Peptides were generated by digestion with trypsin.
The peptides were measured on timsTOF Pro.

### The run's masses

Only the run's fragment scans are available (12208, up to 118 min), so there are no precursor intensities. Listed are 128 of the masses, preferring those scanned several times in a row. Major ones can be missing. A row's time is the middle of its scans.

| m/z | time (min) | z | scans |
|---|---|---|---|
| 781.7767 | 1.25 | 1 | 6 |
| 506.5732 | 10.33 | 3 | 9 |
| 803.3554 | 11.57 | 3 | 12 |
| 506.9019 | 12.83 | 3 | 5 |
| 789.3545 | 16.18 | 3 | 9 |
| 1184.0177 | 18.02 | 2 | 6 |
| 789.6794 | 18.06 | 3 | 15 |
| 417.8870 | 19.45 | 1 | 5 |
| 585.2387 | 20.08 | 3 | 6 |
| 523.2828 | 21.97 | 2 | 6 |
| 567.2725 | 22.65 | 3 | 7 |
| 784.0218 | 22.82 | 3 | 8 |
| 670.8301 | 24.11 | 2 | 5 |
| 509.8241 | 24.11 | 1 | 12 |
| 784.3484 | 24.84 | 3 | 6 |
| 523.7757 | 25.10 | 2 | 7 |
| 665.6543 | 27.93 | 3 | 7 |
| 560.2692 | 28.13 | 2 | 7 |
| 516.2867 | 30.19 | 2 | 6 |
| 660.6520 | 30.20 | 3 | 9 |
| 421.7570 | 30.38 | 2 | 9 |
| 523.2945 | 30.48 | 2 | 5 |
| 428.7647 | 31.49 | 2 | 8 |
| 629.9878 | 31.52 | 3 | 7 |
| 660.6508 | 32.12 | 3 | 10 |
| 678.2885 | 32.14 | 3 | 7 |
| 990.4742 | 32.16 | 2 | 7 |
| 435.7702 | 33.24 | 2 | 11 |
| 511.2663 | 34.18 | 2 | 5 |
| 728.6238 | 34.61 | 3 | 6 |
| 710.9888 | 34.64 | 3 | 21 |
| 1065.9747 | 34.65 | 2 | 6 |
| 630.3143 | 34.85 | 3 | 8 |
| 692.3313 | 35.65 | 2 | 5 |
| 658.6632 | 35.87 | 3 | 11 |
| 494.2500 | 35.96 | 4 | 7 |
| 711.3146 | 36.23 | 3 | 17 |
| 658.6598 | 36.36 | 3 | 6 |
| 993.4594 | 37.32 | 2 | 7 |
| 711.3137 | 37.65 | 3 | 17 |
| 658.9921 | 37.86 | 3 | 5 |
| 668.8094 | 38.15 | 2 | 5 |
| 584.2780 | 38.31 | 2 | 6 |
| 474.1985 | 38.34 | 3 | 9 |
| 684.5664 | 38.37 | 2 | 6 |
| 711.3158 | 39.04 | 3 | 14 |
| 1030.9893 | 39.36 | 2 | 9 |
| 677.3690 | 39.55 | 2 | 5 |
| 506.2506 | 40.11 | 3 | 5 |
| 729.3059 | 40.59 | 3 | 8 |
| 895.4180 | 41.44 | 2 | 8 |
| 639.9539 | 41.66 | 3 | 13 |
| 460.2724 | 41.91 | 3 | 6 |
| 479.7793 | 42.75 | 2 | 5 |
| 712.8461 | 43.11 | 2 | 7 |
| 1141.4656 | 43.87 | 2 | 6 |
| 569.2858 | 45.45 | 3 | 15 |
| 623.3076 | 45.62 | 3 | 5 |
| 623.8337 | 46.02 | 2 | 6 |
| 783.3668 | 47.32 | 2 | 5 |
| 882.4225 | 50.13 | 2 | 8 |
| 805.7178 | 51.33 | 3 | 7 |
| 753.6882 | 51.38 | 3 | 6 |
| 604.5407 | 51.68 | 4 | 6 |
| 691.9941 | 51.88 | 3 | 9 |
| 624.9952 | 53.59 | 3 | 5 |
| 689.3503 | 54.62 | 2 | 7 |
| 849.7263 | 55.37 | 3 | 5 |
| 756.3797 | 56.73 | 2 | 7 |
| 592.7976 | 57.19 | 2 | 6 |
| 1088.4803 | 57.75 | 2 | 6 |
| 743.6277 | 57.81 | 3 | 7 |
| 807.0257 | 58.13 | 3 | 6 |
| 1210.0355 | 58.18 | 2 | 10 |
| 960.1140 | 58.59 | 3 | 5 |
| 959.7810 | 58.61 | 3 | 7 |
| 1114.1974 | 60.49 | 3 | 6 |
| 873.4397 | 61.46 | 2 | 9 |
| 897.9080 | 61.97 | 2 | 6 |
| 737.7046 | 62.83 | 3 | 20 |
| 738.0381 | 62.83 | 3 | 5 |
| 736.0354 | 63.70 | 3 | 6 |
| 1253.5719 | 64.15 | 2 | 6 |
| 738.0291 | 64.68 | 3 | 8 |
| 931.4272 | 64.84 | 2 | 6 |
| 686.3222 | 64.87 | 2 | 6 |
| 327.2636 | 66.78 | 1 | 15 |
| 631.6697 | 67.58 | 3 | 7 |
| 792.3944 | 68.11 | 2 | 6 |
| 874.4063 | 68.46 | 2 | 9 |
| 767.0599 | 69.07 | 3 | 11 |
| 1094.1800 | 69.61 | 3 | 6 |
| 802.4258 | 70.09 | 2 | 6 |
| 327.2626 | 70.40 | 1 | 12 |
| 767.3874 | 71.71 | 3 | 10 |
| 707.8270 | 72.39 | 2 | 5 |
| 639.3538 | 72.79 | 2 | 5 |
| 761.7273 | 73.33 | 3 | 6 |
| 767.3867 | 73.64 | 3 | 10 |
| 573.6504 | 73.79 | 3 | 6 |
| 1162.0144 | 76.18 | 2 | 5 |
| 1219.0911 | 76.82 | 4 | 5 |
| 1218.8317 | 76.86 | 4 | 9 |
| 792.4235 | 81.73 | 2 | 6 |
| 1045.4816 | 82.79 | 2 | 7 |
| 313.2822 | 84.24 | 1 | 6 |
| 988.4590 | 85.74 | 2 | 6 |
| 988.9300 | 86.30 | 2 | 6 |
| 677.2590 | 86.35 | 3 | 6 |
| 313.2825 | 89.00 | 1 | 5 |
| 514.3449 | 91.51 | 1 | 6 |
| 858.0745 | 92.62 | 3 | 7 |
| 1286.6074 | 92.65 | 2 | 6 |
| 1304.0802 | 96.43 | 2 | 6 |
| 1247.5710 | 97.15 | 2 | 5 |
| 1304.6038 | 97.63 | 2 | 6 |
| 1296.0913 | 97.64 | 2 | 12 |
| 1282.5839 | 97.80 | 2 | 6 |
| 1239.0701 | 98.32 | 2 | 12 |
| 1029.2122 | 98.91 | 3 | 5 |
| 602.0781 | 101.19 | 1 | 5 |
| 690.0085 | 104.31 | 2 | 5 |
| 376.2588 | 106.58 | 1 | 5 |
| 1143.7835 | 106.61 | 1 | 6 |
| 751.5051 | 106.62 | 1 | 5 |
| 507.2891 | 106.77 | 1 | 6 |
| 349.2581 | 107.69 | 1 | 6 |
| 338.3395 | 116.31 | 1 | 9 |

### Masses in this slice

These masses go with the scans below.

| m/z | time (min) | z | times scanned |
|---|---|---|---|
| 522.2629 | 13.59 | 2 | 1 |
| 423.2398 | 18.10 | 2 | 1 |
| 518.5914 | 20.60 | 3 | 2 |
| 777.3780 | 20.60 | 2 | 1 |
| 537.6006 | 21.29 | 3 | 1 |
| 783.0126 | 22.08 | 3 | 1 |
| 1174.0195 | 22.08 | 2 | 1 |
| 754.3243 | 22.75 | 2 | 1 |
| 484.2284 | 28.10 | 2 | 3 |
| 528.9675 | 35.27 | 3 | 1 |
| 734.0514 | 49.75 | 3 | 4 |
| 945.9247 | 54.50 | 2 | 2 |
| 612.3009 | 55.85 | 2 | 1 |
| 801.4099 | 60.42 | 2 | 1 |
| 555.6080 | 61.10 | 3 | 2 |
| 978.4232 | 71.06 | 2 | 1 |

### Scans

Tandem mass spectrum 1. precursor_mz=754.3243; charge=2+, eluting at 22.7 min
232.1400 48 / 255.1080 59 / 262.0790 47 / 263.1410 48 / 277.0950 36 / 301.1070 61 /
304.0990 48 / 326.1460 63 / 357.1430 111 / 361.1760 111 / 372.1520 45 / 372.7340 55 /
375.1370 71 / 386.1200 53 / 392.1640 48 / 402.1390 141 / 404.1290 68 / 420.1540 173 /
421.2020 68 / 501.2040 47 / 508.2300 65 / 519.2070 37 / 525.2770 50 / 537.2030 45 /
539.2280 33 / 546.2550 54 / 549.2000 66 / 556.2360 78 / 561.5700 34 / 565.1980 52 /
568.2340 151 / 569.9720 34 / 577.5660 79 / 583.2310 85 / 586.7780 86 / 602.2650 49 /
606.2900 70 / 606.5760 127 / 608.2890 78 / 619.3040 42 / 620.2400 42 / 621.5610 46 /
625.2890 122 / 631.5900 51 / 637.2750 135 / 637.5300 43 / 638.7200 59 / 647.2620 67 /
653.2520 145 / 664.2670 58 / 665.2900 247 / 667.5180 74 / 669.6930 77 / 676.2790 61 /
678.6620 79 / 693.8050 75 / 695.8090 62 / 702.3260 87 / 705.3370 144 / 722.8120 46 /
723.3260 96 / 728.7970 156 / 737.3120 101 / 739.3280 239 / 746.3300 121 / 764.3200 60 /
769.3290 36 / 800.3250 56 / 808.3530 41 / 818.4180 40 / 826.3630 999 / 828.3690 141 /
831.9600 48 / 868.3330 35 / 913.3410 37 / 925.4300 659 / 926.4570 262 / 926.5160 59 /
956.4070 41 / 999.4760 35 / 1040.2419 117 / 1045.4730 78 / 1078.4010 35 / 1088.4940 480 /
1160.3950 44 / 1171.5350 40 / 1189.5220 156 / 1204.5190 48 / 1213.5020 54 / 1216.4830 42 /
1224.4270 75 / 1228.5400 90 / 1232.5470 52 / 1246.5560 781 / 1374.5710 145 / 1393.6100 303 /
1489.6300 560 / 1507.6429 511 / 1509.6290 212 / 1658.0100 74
Best hit: NM[Oxidation]GTYVSNTYEGR
Match confidence: near certain
Competing matches: none found
Labelled peaks: 232.1400 (y2), 255.1080 (b3-CH4SO), 262.0790 (b2), 361.1760 (y3), 402.1390 (b4-H2O), 420.1540 (b4), 421.2020 (GTYV internal), 565.1980 (b5-H2O), 625.2890 (y5), 664.2670 (b6-H2O), 739.3280 (y6), 769.3290 (b7), 808.3530 (y7-H2O), 826.3630 (y7), 925.4300 (y8), 1088.4940 (y9), 1171.5350 (y10-H2O), 1189.5220 (y10), 1228.5400 (y11-H2O), 1246.5560 (y11), 1393.6100 (y12), 1507.6429 (parent)

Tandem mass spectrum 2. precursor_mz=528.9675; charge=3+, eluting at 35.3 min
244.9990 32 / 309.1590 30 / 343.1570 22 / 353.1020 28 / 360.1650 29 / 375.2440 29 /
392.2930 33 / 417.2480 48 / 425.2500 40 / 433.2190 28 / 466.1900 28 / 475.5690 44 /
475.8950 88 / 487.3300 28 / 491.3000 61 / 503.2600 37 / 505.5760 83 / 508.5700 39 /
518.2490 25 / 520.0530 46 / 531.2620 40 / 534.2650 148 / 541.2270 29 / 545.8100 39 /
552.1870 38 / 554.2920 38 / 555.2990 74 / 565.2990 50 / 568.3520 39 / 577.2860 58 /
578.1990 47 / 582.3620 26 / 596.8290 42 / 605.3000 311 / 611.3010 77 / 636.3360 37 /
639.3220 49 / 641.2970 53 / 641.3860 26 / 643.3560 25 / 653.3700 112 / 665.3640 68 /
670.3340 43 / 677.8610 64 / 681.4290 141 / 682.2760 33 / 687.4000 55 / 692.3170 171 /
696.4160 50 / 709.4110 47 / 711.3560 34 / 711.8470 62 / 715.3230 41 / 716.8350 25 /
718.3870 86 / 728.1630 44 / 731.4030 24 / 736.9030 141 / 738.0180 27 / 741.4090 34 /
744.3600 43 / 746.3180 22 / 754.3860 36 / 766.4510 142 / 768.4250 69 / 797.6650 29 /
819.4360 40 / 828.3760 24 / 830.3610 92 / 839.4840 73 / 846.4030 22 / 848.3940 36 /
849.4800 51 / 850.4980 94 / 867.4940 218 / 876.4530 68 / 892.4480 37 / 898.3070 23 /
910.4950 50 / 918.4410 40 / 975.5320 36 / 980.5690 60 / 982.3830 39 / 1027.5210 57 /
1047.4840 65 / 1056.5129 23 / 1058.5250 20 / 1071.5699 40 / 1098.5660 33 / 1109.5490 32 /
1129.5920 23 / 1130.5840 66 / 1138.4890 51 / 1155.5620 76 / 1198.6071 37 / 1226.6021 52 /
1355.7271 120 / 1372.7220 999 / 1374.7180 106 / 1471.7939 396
Best hit: LVSRPGVGTIAC[Carbamidomethyl]GVAK
Match confidence: near certain
Competing matches: none found
Labelled peaks: 425.2500 (b9-H2O²⁺), 534.2650 (y5), 565.2990 (y12²⁺), 605.3000 (y6), 643.3560 (y13²⁺), 677.8610 (y14-H2O²⁺), 718.3870 (y7), 766.4510 (b8), 819.4360 (y8), 849.4800 (b9-H2O), 867.4940 (b9), 876.4530 (y9), 975.5320 (y10), 980.5690 (b10), 1129.5920 (y12), 1372.7220 (y14), 1471.7939 (y15)

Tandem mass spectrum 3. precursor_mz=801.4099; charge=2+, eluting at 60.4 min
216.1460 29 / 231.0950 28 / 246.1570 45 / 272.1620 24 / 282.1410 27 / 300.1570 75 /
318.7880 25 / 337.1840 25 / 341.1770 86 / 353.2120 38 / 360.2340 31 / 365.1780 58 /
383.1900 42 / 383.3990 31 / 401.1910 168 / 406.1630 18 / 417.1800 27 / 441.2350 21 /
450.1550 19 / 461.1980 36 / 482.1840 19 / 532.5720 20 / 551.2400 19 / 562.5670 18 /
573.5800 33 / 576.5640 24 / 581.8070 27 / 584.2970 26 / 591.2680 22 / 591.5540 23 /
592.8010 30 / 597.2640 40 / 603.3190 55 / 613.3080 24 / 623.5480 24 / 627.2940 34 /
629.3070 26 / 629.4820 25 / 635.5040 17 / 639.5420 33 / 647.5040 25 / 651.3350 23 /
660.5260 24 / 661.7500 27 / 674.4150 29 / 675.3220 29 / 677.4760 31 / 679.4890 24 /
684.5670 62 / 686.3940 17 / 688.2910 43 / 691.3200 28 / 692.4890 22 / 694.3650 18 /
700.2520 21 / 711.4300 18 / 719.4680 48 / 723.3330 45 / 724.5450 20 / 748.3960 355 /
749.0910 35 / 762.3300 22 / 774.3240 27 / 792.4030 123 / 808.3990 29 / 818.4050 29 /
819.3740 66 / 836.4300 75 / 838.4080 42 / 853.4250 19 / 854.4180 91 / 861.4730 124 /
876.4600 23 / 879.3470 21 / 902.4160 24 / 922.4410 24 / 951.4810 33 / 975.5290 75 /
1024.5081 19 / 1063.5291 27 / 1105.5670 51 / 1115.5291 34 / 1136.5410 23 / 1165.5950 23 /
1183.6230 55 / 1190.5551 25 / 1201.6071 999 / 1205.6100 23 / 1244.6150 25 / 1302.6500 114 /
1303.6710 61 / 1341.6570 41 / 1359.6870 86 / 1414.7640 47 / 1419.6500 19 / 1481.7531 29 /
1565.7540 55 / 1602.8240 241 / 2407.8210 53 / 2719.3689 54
Best hit: none found

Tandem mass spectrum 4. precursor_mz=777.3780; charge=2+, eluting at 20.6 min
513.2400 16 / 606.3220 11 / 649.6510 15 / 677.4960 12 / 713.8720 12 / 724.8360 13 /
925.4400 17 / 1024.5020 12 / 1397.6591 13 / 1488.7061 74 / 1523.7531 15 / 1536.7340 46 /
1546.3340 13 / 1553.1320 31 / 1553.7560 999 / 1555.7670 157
Best hit: ARSSQVSSAVGDYAR
Match confidence: toss-up
Competing matches: none found
Labelled peaks: 513.2400 (b5-NH3), 925.4400 (y9), 1024.5020 (y10)

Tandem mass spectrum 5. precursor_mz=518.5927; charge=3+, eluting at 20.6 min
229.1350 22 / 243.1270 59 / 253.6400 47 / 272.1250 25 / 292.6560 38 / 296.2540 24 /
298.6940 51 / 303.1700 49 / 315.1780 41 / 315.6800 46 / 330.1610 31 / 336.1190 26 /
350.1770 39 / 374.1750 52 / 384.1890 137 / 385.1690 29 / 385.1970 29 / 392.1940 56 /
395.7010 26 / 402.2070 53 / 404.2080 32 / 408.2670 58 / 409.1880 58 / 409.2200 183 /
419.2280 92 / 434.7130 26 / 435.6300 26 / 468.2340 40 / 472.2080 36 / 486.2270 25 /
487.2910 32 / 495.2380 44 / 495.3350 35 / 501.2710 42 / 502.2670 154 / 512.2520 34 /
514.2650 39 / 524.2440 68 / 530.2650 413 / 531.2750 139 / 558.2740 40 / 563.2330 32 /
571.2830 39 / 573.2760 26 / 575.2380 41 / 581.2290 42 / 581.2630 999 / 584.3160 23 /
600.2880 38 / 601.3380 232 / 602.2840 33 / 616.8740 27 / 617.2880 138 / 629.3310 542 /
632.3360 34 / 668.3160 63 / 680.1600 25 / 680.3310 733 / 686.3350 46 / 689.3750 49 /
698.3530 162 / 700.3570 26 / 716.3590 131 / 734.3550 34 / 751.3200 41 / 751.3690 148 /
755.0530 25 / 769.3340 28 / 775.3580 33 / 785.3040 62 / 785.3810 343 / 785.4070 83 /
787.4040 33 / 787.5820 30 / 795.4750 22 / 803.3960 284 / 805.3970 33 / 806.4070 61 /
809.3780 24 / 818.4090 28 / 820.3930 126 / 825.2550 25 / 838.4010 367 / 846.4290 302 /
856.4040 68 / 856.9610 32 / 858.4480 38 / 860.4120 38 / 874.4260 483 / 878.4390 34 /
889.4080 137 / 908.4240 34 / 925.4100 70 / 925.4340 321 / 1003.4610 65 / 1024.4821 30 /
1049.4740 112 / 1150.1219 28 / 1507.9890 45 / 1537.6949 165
Best hit: ARSSQVSSAVGDYAR
Match confidence: near certain
Competing matches: none found
Labelled peaks: 272.1250 (VGD internal), 315.1780 (b3), 336.1190 (GDY internal), 350.1770 (b7-NH3²⁺), 392.1940 (y3-NH3), 402.2070 (b4), 409.2200 (y3), 502.2670 (a5), 512.2520 (b5-H2O), 524.2440 (y4), 530.2650 (b5), 573.2760 (b12²⁺), 581.2630 (y5), 601.3380 (a6), 629.3310 (b6), 680.3310 (y6), 698.3530 (b7-H2O), 716.3590 (b7), 751.3690 (y7), 785.3810 (b8-H2O), 803.3960 (b8), 820.3930 (y8-H2O), 838.4010 (y8), 874.4260 (b9), 925.4340 (y9)

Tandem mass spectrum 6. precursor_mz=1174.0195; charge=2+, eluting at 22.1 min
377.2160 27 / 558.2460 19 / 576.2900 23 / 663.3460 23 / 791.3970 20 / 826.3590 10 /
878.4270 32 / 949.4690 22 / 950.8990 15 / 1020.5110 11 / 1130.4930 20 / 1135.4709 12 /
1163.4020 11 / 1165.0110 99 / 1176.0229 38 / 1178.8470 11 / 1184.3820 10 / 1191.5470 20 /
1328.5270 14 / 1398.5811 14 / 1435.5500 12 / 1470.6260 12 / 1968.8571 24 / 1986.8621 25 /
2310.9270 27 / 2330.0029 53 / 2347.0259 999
Best hit: SSSVSGAYSNSEGNAASQSQATTR
Match confidence: very likely
Competing matches: none found
Labelled peaks: 377.2160 (y3), 558.2460 (b7-H2O), 663.3460 (y6), 791.3970 (y7), 826.3590 (b9), 878.4270 (y8), 949.4690 (y9), 1020.5110 (y10), 1130.4930 (y23²⁺), 1165.0110 (parent-H2O²⁺), 1398.5811 (b15), 1968.8571 (y20-H2O), 1986.8621 (y20), 2347.0259 (parent)

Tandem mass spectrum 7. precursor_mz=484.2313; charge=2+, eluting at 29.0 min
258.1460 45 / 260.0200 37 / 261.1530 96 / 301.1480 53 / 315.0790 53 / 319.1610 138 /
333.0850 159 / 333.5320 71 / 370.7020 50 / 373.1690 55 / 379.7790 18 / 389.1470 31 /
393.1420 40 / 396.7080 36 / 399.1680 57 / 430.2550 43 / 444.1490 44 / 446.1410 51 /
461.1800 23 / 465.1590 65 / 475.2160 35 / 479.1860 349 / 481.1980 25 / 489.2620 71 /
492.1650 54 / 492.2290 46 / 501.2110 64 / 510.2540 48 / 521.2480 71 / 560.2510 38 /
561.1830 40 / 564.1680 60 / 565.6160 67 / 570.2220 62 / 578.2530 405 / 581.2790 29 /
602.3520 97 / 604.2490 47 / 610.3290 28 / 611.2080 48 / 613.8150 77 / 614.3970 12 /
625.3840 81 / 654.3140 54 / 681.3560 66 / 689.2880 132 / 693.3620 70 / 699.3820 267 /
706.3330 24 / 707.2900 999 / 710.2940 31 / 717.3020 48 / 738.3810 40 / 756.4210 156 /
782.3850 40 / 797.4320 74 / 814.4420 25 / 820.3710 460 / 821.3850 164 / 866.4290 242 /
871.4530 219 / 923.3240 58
Best hit: FLEVC[Carbamidomethyl]GDK
Match confidence: near certain
Competing matches: none found
Labelled peaks: 261.1530 (b2), 301.1480 (y3-H2O), 319.1610 (y3), 333.0850 (C[Carbamidomethyl]GD internal), 389.1470 (EVC[Carbamidomethyl] internal), 461.1800 (y4-H2O), 475.2160 (parent-H2O²⁺), 479.1860 (y4), 489.2620 (b4), 560.2510 (y5-H2O), 578.2530 (y5), 689.2880 (y6-H2O), 706.3330 (b6), 707.2900 (y6), 820.3710 (y7)

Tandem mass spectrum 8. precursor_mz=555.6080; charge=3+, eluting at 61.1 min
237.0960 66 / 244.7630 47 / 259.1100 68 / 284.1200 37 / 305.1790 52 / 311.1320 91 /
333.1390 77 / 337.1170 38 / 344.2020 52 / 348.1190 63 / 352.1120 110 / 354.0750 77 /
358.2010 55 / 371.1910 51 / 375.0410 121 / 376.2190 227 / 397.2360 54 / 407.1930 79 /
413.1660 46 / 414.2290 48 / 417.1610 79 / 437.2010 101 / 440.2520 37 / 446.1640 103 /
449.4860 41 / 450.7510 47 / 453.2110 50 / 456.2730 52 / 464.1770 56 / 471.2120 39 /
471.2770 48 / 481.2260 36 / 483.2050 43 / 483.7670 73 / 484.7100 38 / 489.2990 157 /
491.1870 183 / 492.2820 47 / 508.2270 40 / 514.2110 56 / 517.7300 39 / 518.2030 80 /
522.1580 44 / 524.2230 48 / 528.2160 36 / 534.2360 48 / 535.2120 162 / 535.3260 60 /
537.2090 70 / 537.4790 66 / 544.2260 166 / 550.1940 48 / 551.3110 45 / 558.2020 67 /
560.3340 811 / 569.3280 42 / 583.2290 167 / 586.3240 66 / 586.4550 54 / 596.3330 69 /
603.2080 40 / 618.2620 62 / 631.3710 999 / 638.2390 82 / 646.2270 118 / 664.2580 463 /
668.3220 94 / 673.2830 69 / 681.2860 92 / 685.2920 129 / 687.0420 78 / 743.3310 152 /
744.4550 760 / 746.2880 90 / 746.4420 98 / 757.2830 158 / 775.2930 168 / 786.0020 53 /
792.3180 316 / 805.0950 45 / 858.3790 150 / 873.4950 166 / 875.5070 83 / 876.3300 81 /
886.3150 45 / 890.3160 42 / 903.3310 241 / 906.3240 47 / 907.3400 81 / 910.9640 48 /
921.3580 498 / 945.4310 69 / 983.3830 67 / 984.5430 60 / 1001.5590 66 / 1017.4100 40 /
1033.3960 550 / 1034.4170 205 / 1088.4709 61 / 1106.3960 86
Best hit: M[Oxidation]TNTAEQEIAALASAK
Match confidence: near certain
Competing matches: none found
Labelled peaks: 305.1790 (y3), 358.2010 (y4-H2O), 371.1910 (QEI internal), 376.2190 (y4), 446.1640 (b4-H2O), 464.1770 (b4), 471.2120 (b5-CH4SO), 489.2990 (y5), 492.2820 (y10-H2O²⁺), 535.2120 (b5), 560.3340 (y6), 631.3710 (y7), 664.2580 (b6), 744.4550 (y8), 775.2930 (b7-NH3), 792.3180 (b7), 873.4950 (y9), 903.3310 (b8-H2O), 921.3580 (b8), 984.5430 (y10-NH3), 1001.5590 (y10), 1017.4100 (b9-NH3)

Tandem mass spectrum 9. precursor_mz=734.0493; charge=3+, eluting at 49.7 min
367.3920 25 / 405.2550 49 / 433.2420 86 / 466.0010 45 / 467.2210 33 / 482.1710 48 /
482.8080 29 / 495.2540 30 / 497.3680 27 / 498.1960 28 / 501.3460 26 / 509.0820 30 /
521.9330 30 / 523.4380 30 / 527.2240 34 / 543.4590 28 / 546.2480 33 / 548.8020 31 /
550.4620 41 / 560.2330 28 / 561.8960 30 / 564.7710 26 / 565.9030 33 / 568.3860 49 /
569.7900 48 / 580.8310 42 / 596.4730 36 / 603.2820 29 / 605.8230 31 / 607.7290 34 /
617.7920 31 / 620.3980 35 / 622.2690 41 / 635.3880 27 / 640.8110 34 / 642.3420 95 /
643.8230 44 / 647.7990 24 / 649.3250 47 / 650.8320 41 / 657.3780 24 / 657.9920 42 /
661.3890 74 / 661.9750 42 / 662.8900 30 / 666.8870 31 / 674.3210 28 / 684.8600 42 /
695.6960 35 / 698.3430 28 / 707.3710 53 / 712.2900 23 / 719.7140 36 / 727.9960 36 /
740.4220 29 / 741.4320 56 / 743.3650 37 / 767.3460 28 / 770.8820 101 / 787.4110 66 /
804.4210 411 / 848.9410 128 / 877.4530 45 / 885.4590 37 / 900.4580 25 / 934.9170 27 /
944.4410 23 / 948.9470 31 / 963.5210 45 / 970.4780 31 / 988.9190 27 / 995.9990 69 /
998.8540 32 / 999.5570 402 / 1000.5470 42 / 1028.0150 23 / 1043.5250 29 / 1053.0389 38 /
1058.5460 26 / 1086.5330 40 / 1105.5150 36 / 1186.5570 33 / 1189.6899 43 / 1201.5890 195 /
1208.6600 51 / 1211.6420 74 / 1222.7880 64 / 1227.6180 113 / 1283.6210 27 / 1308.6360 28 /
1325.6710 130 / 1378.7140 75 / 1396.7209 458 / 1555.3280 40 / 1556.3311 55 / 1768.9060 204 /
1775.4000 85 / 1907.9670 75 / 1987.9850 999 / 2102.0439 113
Best hit: VIGYARPELPDNAPAM[Oxidation]TQIK
Match confidence: near certain
Competing matches: none found
Labelled peaks: 433.2420 (b4), 495.2540 (y9²⁺), 548.8020 (b10²⁺), 649.3250 (y12-NH3²⁺), 707.3710 (y6), 740.4220 (y7-CH4SO), 770.8820 (y14²⁺), 787.4110 (y7-NH3), 804.4210 (y7), 848.9410 (y15²⁺), 999.5570 (b9), 1086.5330 (y10-H2O), 1201.5890 (y11), 1211.6420 (b11), 1308.6360 (b12-NH3), 1325.6710 (b12), 1378.7140 (b13-H2O), 1396.7209 (b13), 1987.9850 (y18)

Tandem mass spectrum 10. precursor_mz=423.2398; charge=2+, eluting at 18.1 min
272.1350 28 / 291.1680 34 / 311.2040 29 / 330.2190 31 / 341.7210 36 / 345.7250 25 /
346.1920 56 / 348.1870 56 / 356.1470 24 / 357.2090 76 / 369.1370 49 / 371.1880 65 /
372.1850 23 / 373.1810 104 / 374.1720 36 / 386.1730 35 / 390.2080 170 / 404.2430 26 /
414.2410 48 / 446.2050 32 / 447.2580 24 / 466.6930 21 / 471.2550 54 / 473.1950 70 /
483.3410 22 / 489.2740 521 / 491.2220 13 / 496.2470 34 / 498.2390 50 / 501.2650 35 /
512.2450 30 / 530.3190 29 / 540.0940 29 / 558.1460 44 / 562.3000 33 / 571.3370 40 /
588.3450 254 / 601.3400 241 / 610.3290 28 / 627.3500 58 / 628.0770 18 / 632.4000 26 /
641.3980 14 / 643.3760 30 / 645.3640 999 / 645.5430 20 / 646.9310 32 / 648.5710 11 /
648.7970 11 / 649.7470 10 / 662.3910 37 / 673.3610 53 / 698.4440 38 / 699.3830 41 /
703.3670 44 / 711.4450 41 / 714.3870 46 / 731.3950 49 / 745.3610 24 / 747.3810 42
Best hit: ISGVGERK
Match confidence: near certain
Competing matches: none found
Labelled peaks: 357.2090 (b4), 414.2410 (b5), 489.2740 (y4), 588.3450 (y5), 627.3500 (y6-H2O), 645.3640 (y6), 699.3830 (b7), 714.3870 (y7-H2O)

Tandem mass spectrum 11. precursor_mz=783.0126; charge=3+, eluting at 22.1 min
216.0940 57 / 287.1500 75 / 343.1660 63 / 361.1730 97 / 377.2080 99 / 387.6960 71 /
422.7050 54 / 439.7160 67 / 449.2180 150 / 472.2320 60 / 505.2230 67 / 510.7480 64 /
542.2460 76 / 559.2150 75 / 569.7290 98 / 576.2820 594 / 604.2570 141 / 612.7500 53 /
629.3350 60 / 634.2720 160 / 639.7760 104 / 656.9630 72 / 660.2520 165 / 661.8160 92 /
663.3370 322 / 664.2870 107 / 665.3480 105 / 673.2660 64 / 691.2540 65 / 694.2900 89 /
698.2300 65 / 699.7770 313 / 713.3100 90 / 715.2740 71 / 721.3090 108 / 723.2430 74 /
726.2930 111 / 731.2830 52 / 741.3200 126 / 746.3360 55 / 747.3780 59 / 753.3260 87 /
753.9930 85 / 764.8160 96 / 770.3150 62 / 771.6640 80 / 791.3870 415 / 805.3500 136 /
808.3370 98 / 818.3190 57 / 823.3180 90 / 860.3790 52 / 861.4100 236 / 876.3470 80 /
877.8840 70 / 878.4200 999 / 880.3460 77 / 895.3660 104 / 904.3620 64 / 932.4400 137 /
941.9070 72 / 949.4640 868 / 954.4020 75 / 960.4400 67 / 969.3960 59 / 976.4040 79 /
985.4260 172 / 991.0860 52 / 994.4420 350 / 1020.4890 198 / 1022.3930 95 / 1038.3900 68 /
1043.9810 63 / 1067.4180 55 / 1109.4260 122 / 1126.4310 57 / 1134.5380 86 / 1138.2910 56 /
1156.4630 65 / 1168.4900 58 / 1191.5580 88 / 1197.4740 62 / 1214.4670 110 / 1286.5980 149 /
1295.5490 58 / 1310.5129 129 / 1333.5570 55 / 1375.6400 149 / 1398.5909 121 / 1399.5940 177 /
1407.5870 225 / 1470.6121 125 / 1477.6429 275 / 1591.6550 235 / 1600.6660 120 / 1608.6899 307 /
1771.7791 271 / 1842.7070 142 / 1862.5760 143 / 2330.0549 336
The same neutral mass as scan 6, in a different charge state and at about the same time. Shared peaks include scan 6's b15, y3, y6, y7, y8, y9 and y10.
Best hit: SSSVSGAYSNSEGNAASQSQATTR
Match confidence: near certain
Competing matches: none found
Labelled peaks: 216.0940 (SGA internal), 343.1660 (b4-H2O), 361.1730 (b4), 377.2080 (y3), 387.6960 (y7-NH3²⁺), 439.7160 (y8²⁺), 505.2230 (b6), 510.7480 (y10²⁺), 663.3370 (y6), 721.3090 (b8-H2O), 791.3870 (y7), 808.3370 (b9-H2O), 861.4100 (y8-NH3), 877.8840 (y17-NH3²⁺), 878.4200 (y8), 932.4400 (y9-NH3), 941.9070 (y19-NH3²⁺), 949.4640 (y9), 985.4260 (y20-NH3²⁺), 1020.4890 (y10), 1134.5380 (y11), 1156.4630 (b12), 1191.5580 (y12), 1310.5129 (b14-NH3), 1398.5909 (b15), 1399.5940 (b15 isotope), 1591.6550 (y16-NH3), 1608.6899 (y16), 1771.7791 (y17)

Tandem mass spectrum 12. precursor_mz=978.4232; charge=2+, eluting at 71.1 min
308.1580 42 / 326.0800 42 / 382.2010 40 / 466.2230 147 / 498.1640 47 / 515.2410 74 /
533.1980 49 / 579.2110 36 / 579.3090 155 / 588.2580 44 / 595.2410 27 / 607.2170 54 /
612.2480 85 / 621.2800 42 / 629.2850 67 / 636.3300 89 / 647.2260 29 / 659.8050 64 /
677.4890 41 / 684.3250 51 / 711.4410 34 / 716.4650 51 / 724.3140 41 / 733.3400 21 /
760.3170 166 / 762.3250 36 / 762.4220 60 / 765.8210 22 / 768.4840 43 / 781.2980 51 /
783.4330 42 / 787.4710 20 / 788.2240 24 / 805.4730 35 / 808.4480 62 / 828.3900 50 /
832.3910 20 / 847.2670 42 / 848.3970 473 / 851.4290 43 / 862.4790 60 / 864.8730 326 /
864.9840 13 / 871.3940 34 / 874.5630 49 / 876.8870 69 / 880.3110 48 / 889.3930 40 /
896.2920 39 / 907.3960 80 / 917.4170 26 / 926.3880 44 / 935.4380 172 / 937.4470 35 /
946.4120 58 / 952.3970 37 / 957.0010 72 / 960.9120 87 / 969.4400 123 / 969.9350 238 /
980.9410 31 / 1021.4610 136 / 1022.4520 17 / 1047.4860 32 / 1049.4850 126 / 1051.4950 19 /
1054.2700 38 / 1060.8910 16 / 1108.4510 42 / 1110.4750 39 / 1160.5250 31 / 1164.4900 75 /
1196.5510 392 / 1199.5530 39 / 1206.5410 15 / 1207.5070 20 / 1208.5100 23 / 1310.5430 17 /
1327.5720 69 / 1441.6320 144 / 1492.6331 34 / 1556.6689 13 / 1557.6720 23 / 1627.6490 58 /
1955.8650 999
Best hit: NITADNMFNSPDGIGFDK
Match confidence: very likely
Competing matches: none found
Labelled peaks: 382.2010 (b4-H2O), 466.2230 (y4), 515.2410 (b5), 579.3090 (y5), 629.2850 (b6), 636.3300 (y6), 733.3400 (y7-H2O), 760.3170 (b7), 848.3970 (y8), 864.8730 (y16²⁺), 907.3960 (b8), 917.4170 (y9-H2O), 935.4380 (y9), 969.4400 (parent-H2O²⁺), 969.9350 (parent-NH3²⁺), 1049.4850 (y10), 1108.4510 (b10), 1196.5510 (y11), 1327.5720 (y12), 1441.6320 (y13), 1556.6689 (y14), 1557.6720 (y14 isotope), 1955.8650 (parent)

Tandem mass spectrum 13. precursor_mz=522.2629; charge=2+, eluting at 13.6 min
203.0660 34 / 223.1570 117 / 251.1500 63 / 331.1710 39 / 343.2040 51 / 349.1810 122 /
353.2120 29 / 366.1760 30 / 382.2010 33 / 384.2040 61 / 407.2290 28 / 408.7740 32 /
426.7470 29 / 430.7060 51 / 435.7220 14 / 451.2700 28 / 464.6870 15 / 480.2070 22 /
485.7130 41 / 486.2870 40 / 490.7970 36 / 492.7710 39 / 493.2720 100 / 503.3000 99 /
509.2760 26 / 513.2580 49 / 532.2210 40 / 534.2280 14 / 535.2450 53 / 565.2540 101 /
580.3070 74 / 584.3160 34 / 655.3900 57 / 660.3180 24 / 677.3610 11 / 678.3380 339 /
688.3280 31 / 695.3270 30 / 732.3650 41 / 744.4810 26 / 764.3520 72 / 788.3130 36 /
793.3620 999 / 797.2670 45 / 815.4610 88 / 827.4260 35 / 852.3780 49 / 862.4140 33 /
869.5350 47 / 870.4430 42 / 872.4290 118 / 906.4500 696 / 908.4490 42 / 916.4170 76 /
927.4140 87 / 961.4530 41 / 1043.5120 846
Best hit: HLDC[Carbamidomethyl]NRTK
Match confidence: likely
Competing matches: none found
Labelled peaks: 223.1570 (a2), 251.1500 (b2), 366.1760 (b3), 513.2580 (parent-H2O²⁺), 660.3180 (y5-H2O), 678.3380 (y5), 793.3620 (y6), 906.4500 (y7), 1043.5120 (parent)

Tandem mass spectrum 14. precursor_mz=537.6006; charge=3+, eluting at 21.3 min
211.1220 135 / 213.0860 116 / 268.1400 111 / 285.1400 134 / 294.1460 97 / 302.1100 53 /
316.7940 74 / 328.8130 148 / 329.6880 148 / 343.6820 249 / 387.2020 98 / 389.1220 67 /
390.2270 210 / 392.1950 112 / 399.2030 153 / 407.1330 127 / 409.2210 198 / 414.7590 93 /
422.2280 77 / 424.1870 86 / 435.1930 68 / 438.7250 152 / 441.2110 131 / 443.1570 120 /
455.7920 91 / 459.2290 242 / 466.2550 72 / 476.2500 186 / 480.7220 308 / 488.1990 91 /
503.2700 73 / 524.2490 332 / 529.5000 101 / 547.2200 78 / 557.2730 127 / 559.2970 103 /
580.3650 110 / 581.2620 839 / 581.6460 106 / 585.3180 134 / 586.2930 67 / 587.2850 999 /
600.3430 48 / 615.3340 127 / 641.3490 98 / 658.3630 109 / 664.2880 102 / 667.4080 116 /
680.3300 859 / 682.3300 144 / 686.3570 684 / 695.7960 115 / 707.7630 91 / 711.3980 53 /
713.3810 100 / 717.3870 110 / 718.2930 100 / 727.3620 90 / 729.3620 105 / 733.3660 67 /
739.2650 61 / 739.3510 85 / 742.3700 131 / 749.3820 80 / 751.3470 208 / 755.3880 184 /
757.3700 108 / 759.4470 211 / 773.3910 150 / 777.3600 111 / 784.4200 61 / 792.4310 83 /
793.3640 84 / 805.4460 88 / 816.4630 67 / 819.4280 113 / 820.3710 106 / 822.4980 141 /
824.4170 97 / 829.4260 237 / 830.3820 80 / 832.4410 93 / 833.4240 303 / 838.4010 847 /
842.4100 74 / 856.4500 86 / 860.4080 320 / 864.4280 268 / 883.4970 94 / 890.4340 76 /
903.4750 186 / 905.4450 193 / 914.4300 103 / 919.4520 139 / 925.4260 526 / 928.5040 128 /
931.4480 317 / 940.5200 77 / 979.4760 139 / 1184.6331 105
Compared with scan 5, the neutral mass is about 57.02 Da heavier. The peaks in common include scan 5's y3, y4, y5, y6, y8 and y9. Shifted by that mass: scan 5's b4 to 459.2290, b5 to 587.2850, b6 to 686.3570, b7 to 773.3910, b8 to 860.4080.
Best hit: [Carbamidomethyl]-ARSSQVSSAVGDYAR
Match confidence: likely
Competing matches: none found
Labelled peaks: 268.1400 (b2-NH3), 285.1400 (b5-H2O²⁺), 294.1460 (b5²⁺), 343.6820 (b6²⁺), 387.2020 (b7²⁺), 392.1950 (y3-NH3), 409.2210 (y3), 441.2110 (b4-H2O), 459.2290 (b4), 524.2490 (y4), 581.2620 (y5), 587.2850 (b5), 658.3630 (a6), 680.3300 (y6), 686.3570 (b6), 733.3660 (y7-H2O), 755.3880 (b7-H2O), 773.3910 (b7), 838.4010 (y8), 842.4100 (b8-H2O), 860.4080 (b8), 914.4300 (b9-NH3), 925.4260 (y9), 931.4480 (b9)

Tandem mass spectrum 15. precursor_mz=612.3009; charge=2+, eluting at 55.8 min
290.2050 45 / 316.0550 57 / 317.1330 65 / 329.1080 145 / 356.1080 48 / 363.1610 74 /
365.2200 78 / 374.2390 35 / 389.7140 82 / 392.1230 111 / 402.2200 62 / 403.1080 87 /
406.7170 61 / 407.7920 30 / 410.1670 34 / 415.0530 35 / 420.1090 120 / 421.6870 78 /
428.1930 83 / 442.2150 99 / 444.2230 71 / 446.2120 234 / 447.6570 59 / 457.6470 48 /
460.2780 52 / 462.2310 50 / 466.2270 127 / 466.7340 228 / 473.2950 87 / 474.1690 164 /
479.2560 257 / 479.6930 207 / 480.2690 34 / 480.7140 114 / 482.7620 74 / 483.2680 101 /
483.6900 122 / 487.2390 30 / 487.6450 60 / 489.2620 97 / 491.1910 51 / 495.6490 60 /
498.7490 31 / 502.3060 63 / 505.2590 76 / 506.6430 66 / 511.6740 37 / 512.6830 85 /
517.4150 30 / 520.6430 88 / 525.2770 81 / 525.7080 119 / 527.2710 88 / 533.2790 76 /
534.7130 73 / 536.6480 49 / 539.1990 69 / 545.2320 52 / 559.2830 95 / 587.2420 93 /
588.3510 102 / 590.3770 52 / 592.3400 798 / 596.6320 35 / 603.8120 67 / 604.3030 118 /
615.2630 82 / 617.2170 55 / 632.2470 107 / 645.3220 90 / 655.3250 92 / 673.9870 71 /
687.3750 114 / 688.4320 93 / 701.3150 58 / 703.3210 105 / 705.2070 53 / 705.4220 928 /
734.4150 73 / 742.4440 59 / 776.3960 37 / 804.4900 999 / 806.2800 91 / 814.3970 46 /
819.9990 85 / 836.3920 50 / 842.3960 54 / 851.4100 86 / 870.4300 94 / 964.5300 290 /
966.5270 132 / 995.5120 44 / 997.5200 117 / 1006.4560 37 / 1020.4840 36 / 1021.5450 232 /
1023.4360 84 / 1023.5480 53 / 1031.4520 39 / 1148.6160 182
Best hit: SDGC[Carbamidomethyl]VILNFAK
Match confidence: near certain
Competing matches: none found
Labelled peaks: 462.2310 (y4-NH3), 479.2560 (y4), 482.7620 (y8²⁺), 592.3400 (y5), 705.4220 (y6), 804.4900 (y7), 1006.4560 (b9), 1021.5450 (y9)

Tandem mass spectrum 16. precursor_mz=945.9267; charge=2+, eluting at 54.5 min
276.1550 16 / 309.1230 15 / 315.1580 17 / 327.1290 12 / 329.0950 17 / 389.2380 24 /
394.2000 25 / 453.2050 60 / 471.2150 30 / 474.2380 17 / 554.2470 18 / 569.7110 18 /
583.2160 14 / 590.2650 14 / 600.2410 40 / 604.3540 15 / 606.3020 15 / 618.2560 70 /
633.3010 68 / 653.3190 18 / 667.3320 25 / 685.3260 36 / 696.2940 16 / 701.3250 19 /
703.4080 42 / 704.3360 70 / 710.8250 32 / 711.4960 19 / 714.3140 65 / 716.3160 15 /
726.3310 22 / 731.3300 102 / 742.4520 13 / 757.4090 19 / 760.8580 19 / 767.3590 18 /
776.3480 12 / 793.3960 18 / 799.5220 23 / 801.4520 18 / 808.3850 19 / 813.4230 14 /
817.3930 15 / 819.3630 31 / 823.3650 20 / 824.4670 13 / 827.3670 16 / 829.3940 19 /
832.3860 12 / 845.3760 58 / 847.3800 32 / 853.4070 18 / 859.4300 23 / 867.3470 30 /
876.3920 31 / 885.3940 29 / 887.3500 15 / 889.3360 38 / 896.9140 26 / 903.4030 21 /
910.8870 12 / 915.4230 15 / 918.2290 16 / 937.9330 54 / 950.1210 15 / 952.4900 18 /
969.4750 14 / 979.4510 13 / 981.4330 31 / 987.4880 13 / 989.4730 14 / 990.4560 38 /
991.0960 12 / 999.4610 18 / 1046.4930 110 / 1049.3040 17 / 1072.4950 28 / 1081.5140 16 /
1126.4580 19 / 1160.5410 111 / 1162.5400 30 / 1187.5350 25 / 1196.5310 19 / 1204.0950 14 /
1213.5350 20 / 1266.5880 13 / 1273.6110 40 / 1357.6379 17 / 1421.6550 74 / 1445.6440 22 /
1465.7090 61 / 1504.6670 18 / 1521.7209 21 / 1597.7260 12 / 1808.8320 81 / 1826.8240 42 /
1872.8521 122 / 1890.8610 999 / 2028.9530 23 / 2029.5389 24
Best hit: EGANVM[Oxidation]INGLGDADEIEK
Match confidence: near certain
Competing matches: none found
Labelled peaks: 276.1550 (y2), 389.2380 (y3), 453.2050 (b5-H2O), 471.2150 (b5), 474.2380 (NVM[Oxidation]I internal), 600.2410 (b6-H2O), 618.2560 (b6), 633.3010 (y5), 667.3320 (b7-CH4SO), 704.3360 (y6), 710.8250 (y13²⁺), 714.3140 (b7-NH3), 731.3300 (b7), 808.3850 (y15-H2O²⁺), 817.3930 (y15²⁺), 819.3630 (y7), 827.3670 (b8-H2O), 845.3760 (b8), 876.3920 (y8), 885.3940 (b9-NH3), 989.4730 (y9), 1046.4930 (y10), 1072.4950 (b11), 1160.5410 (y11), 1187.5350 (b12), 1273.6110 (y12), 1597.7260 (b16-H2O), 1890.8610 (parent)

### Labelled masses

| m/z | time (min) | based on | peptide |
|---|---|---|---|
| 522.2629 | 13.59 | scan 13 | HLDC[Carbamidomethyl]NRTK (uncertain) |
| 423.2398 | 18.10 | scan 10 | ISGVGERK |
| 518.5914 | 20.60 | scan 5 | ARSSQVSSAVGDYAR |
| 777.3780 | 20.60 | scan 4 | ARSSQVSSAVGDYAR (uncertain) |
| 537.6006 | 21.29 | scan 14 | [Carbamidomethyl]-ARSSQVSSAVGDYAR (uncertain) |
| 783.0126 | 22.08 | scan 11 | SSSVSGAYSNSEGNAASQSQATTR |
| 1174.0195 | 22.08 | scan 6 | SSSVSGAYSNSEGNAASQSQATTR |
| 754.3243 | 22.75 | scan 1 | NM[Oxidation]GTYVSNTYEGR |
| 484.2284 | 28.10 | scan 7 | FLEVC[Carbamidomethyl]GDK |
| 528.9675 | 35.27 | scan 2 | LVSRPGVGTIAC[Carbamidomethyl]GVAK |
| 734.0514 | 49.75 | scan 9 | VIGYARPELPDNAPAM[Oxidation]TQIK |
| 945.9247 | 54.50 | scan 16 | EGANVM[Oxidation]INGLGDADEIEK |
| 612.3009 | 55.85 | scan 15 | SDGC[Carbamidomethyl]VILNFAK |
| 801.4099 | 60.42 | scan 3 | unknown |
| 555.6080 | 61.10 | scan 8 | M[Oxidation]TNTAEQEIAALASAK |
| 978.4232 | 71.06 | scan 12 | NITADNMFNSPDGIGFDK |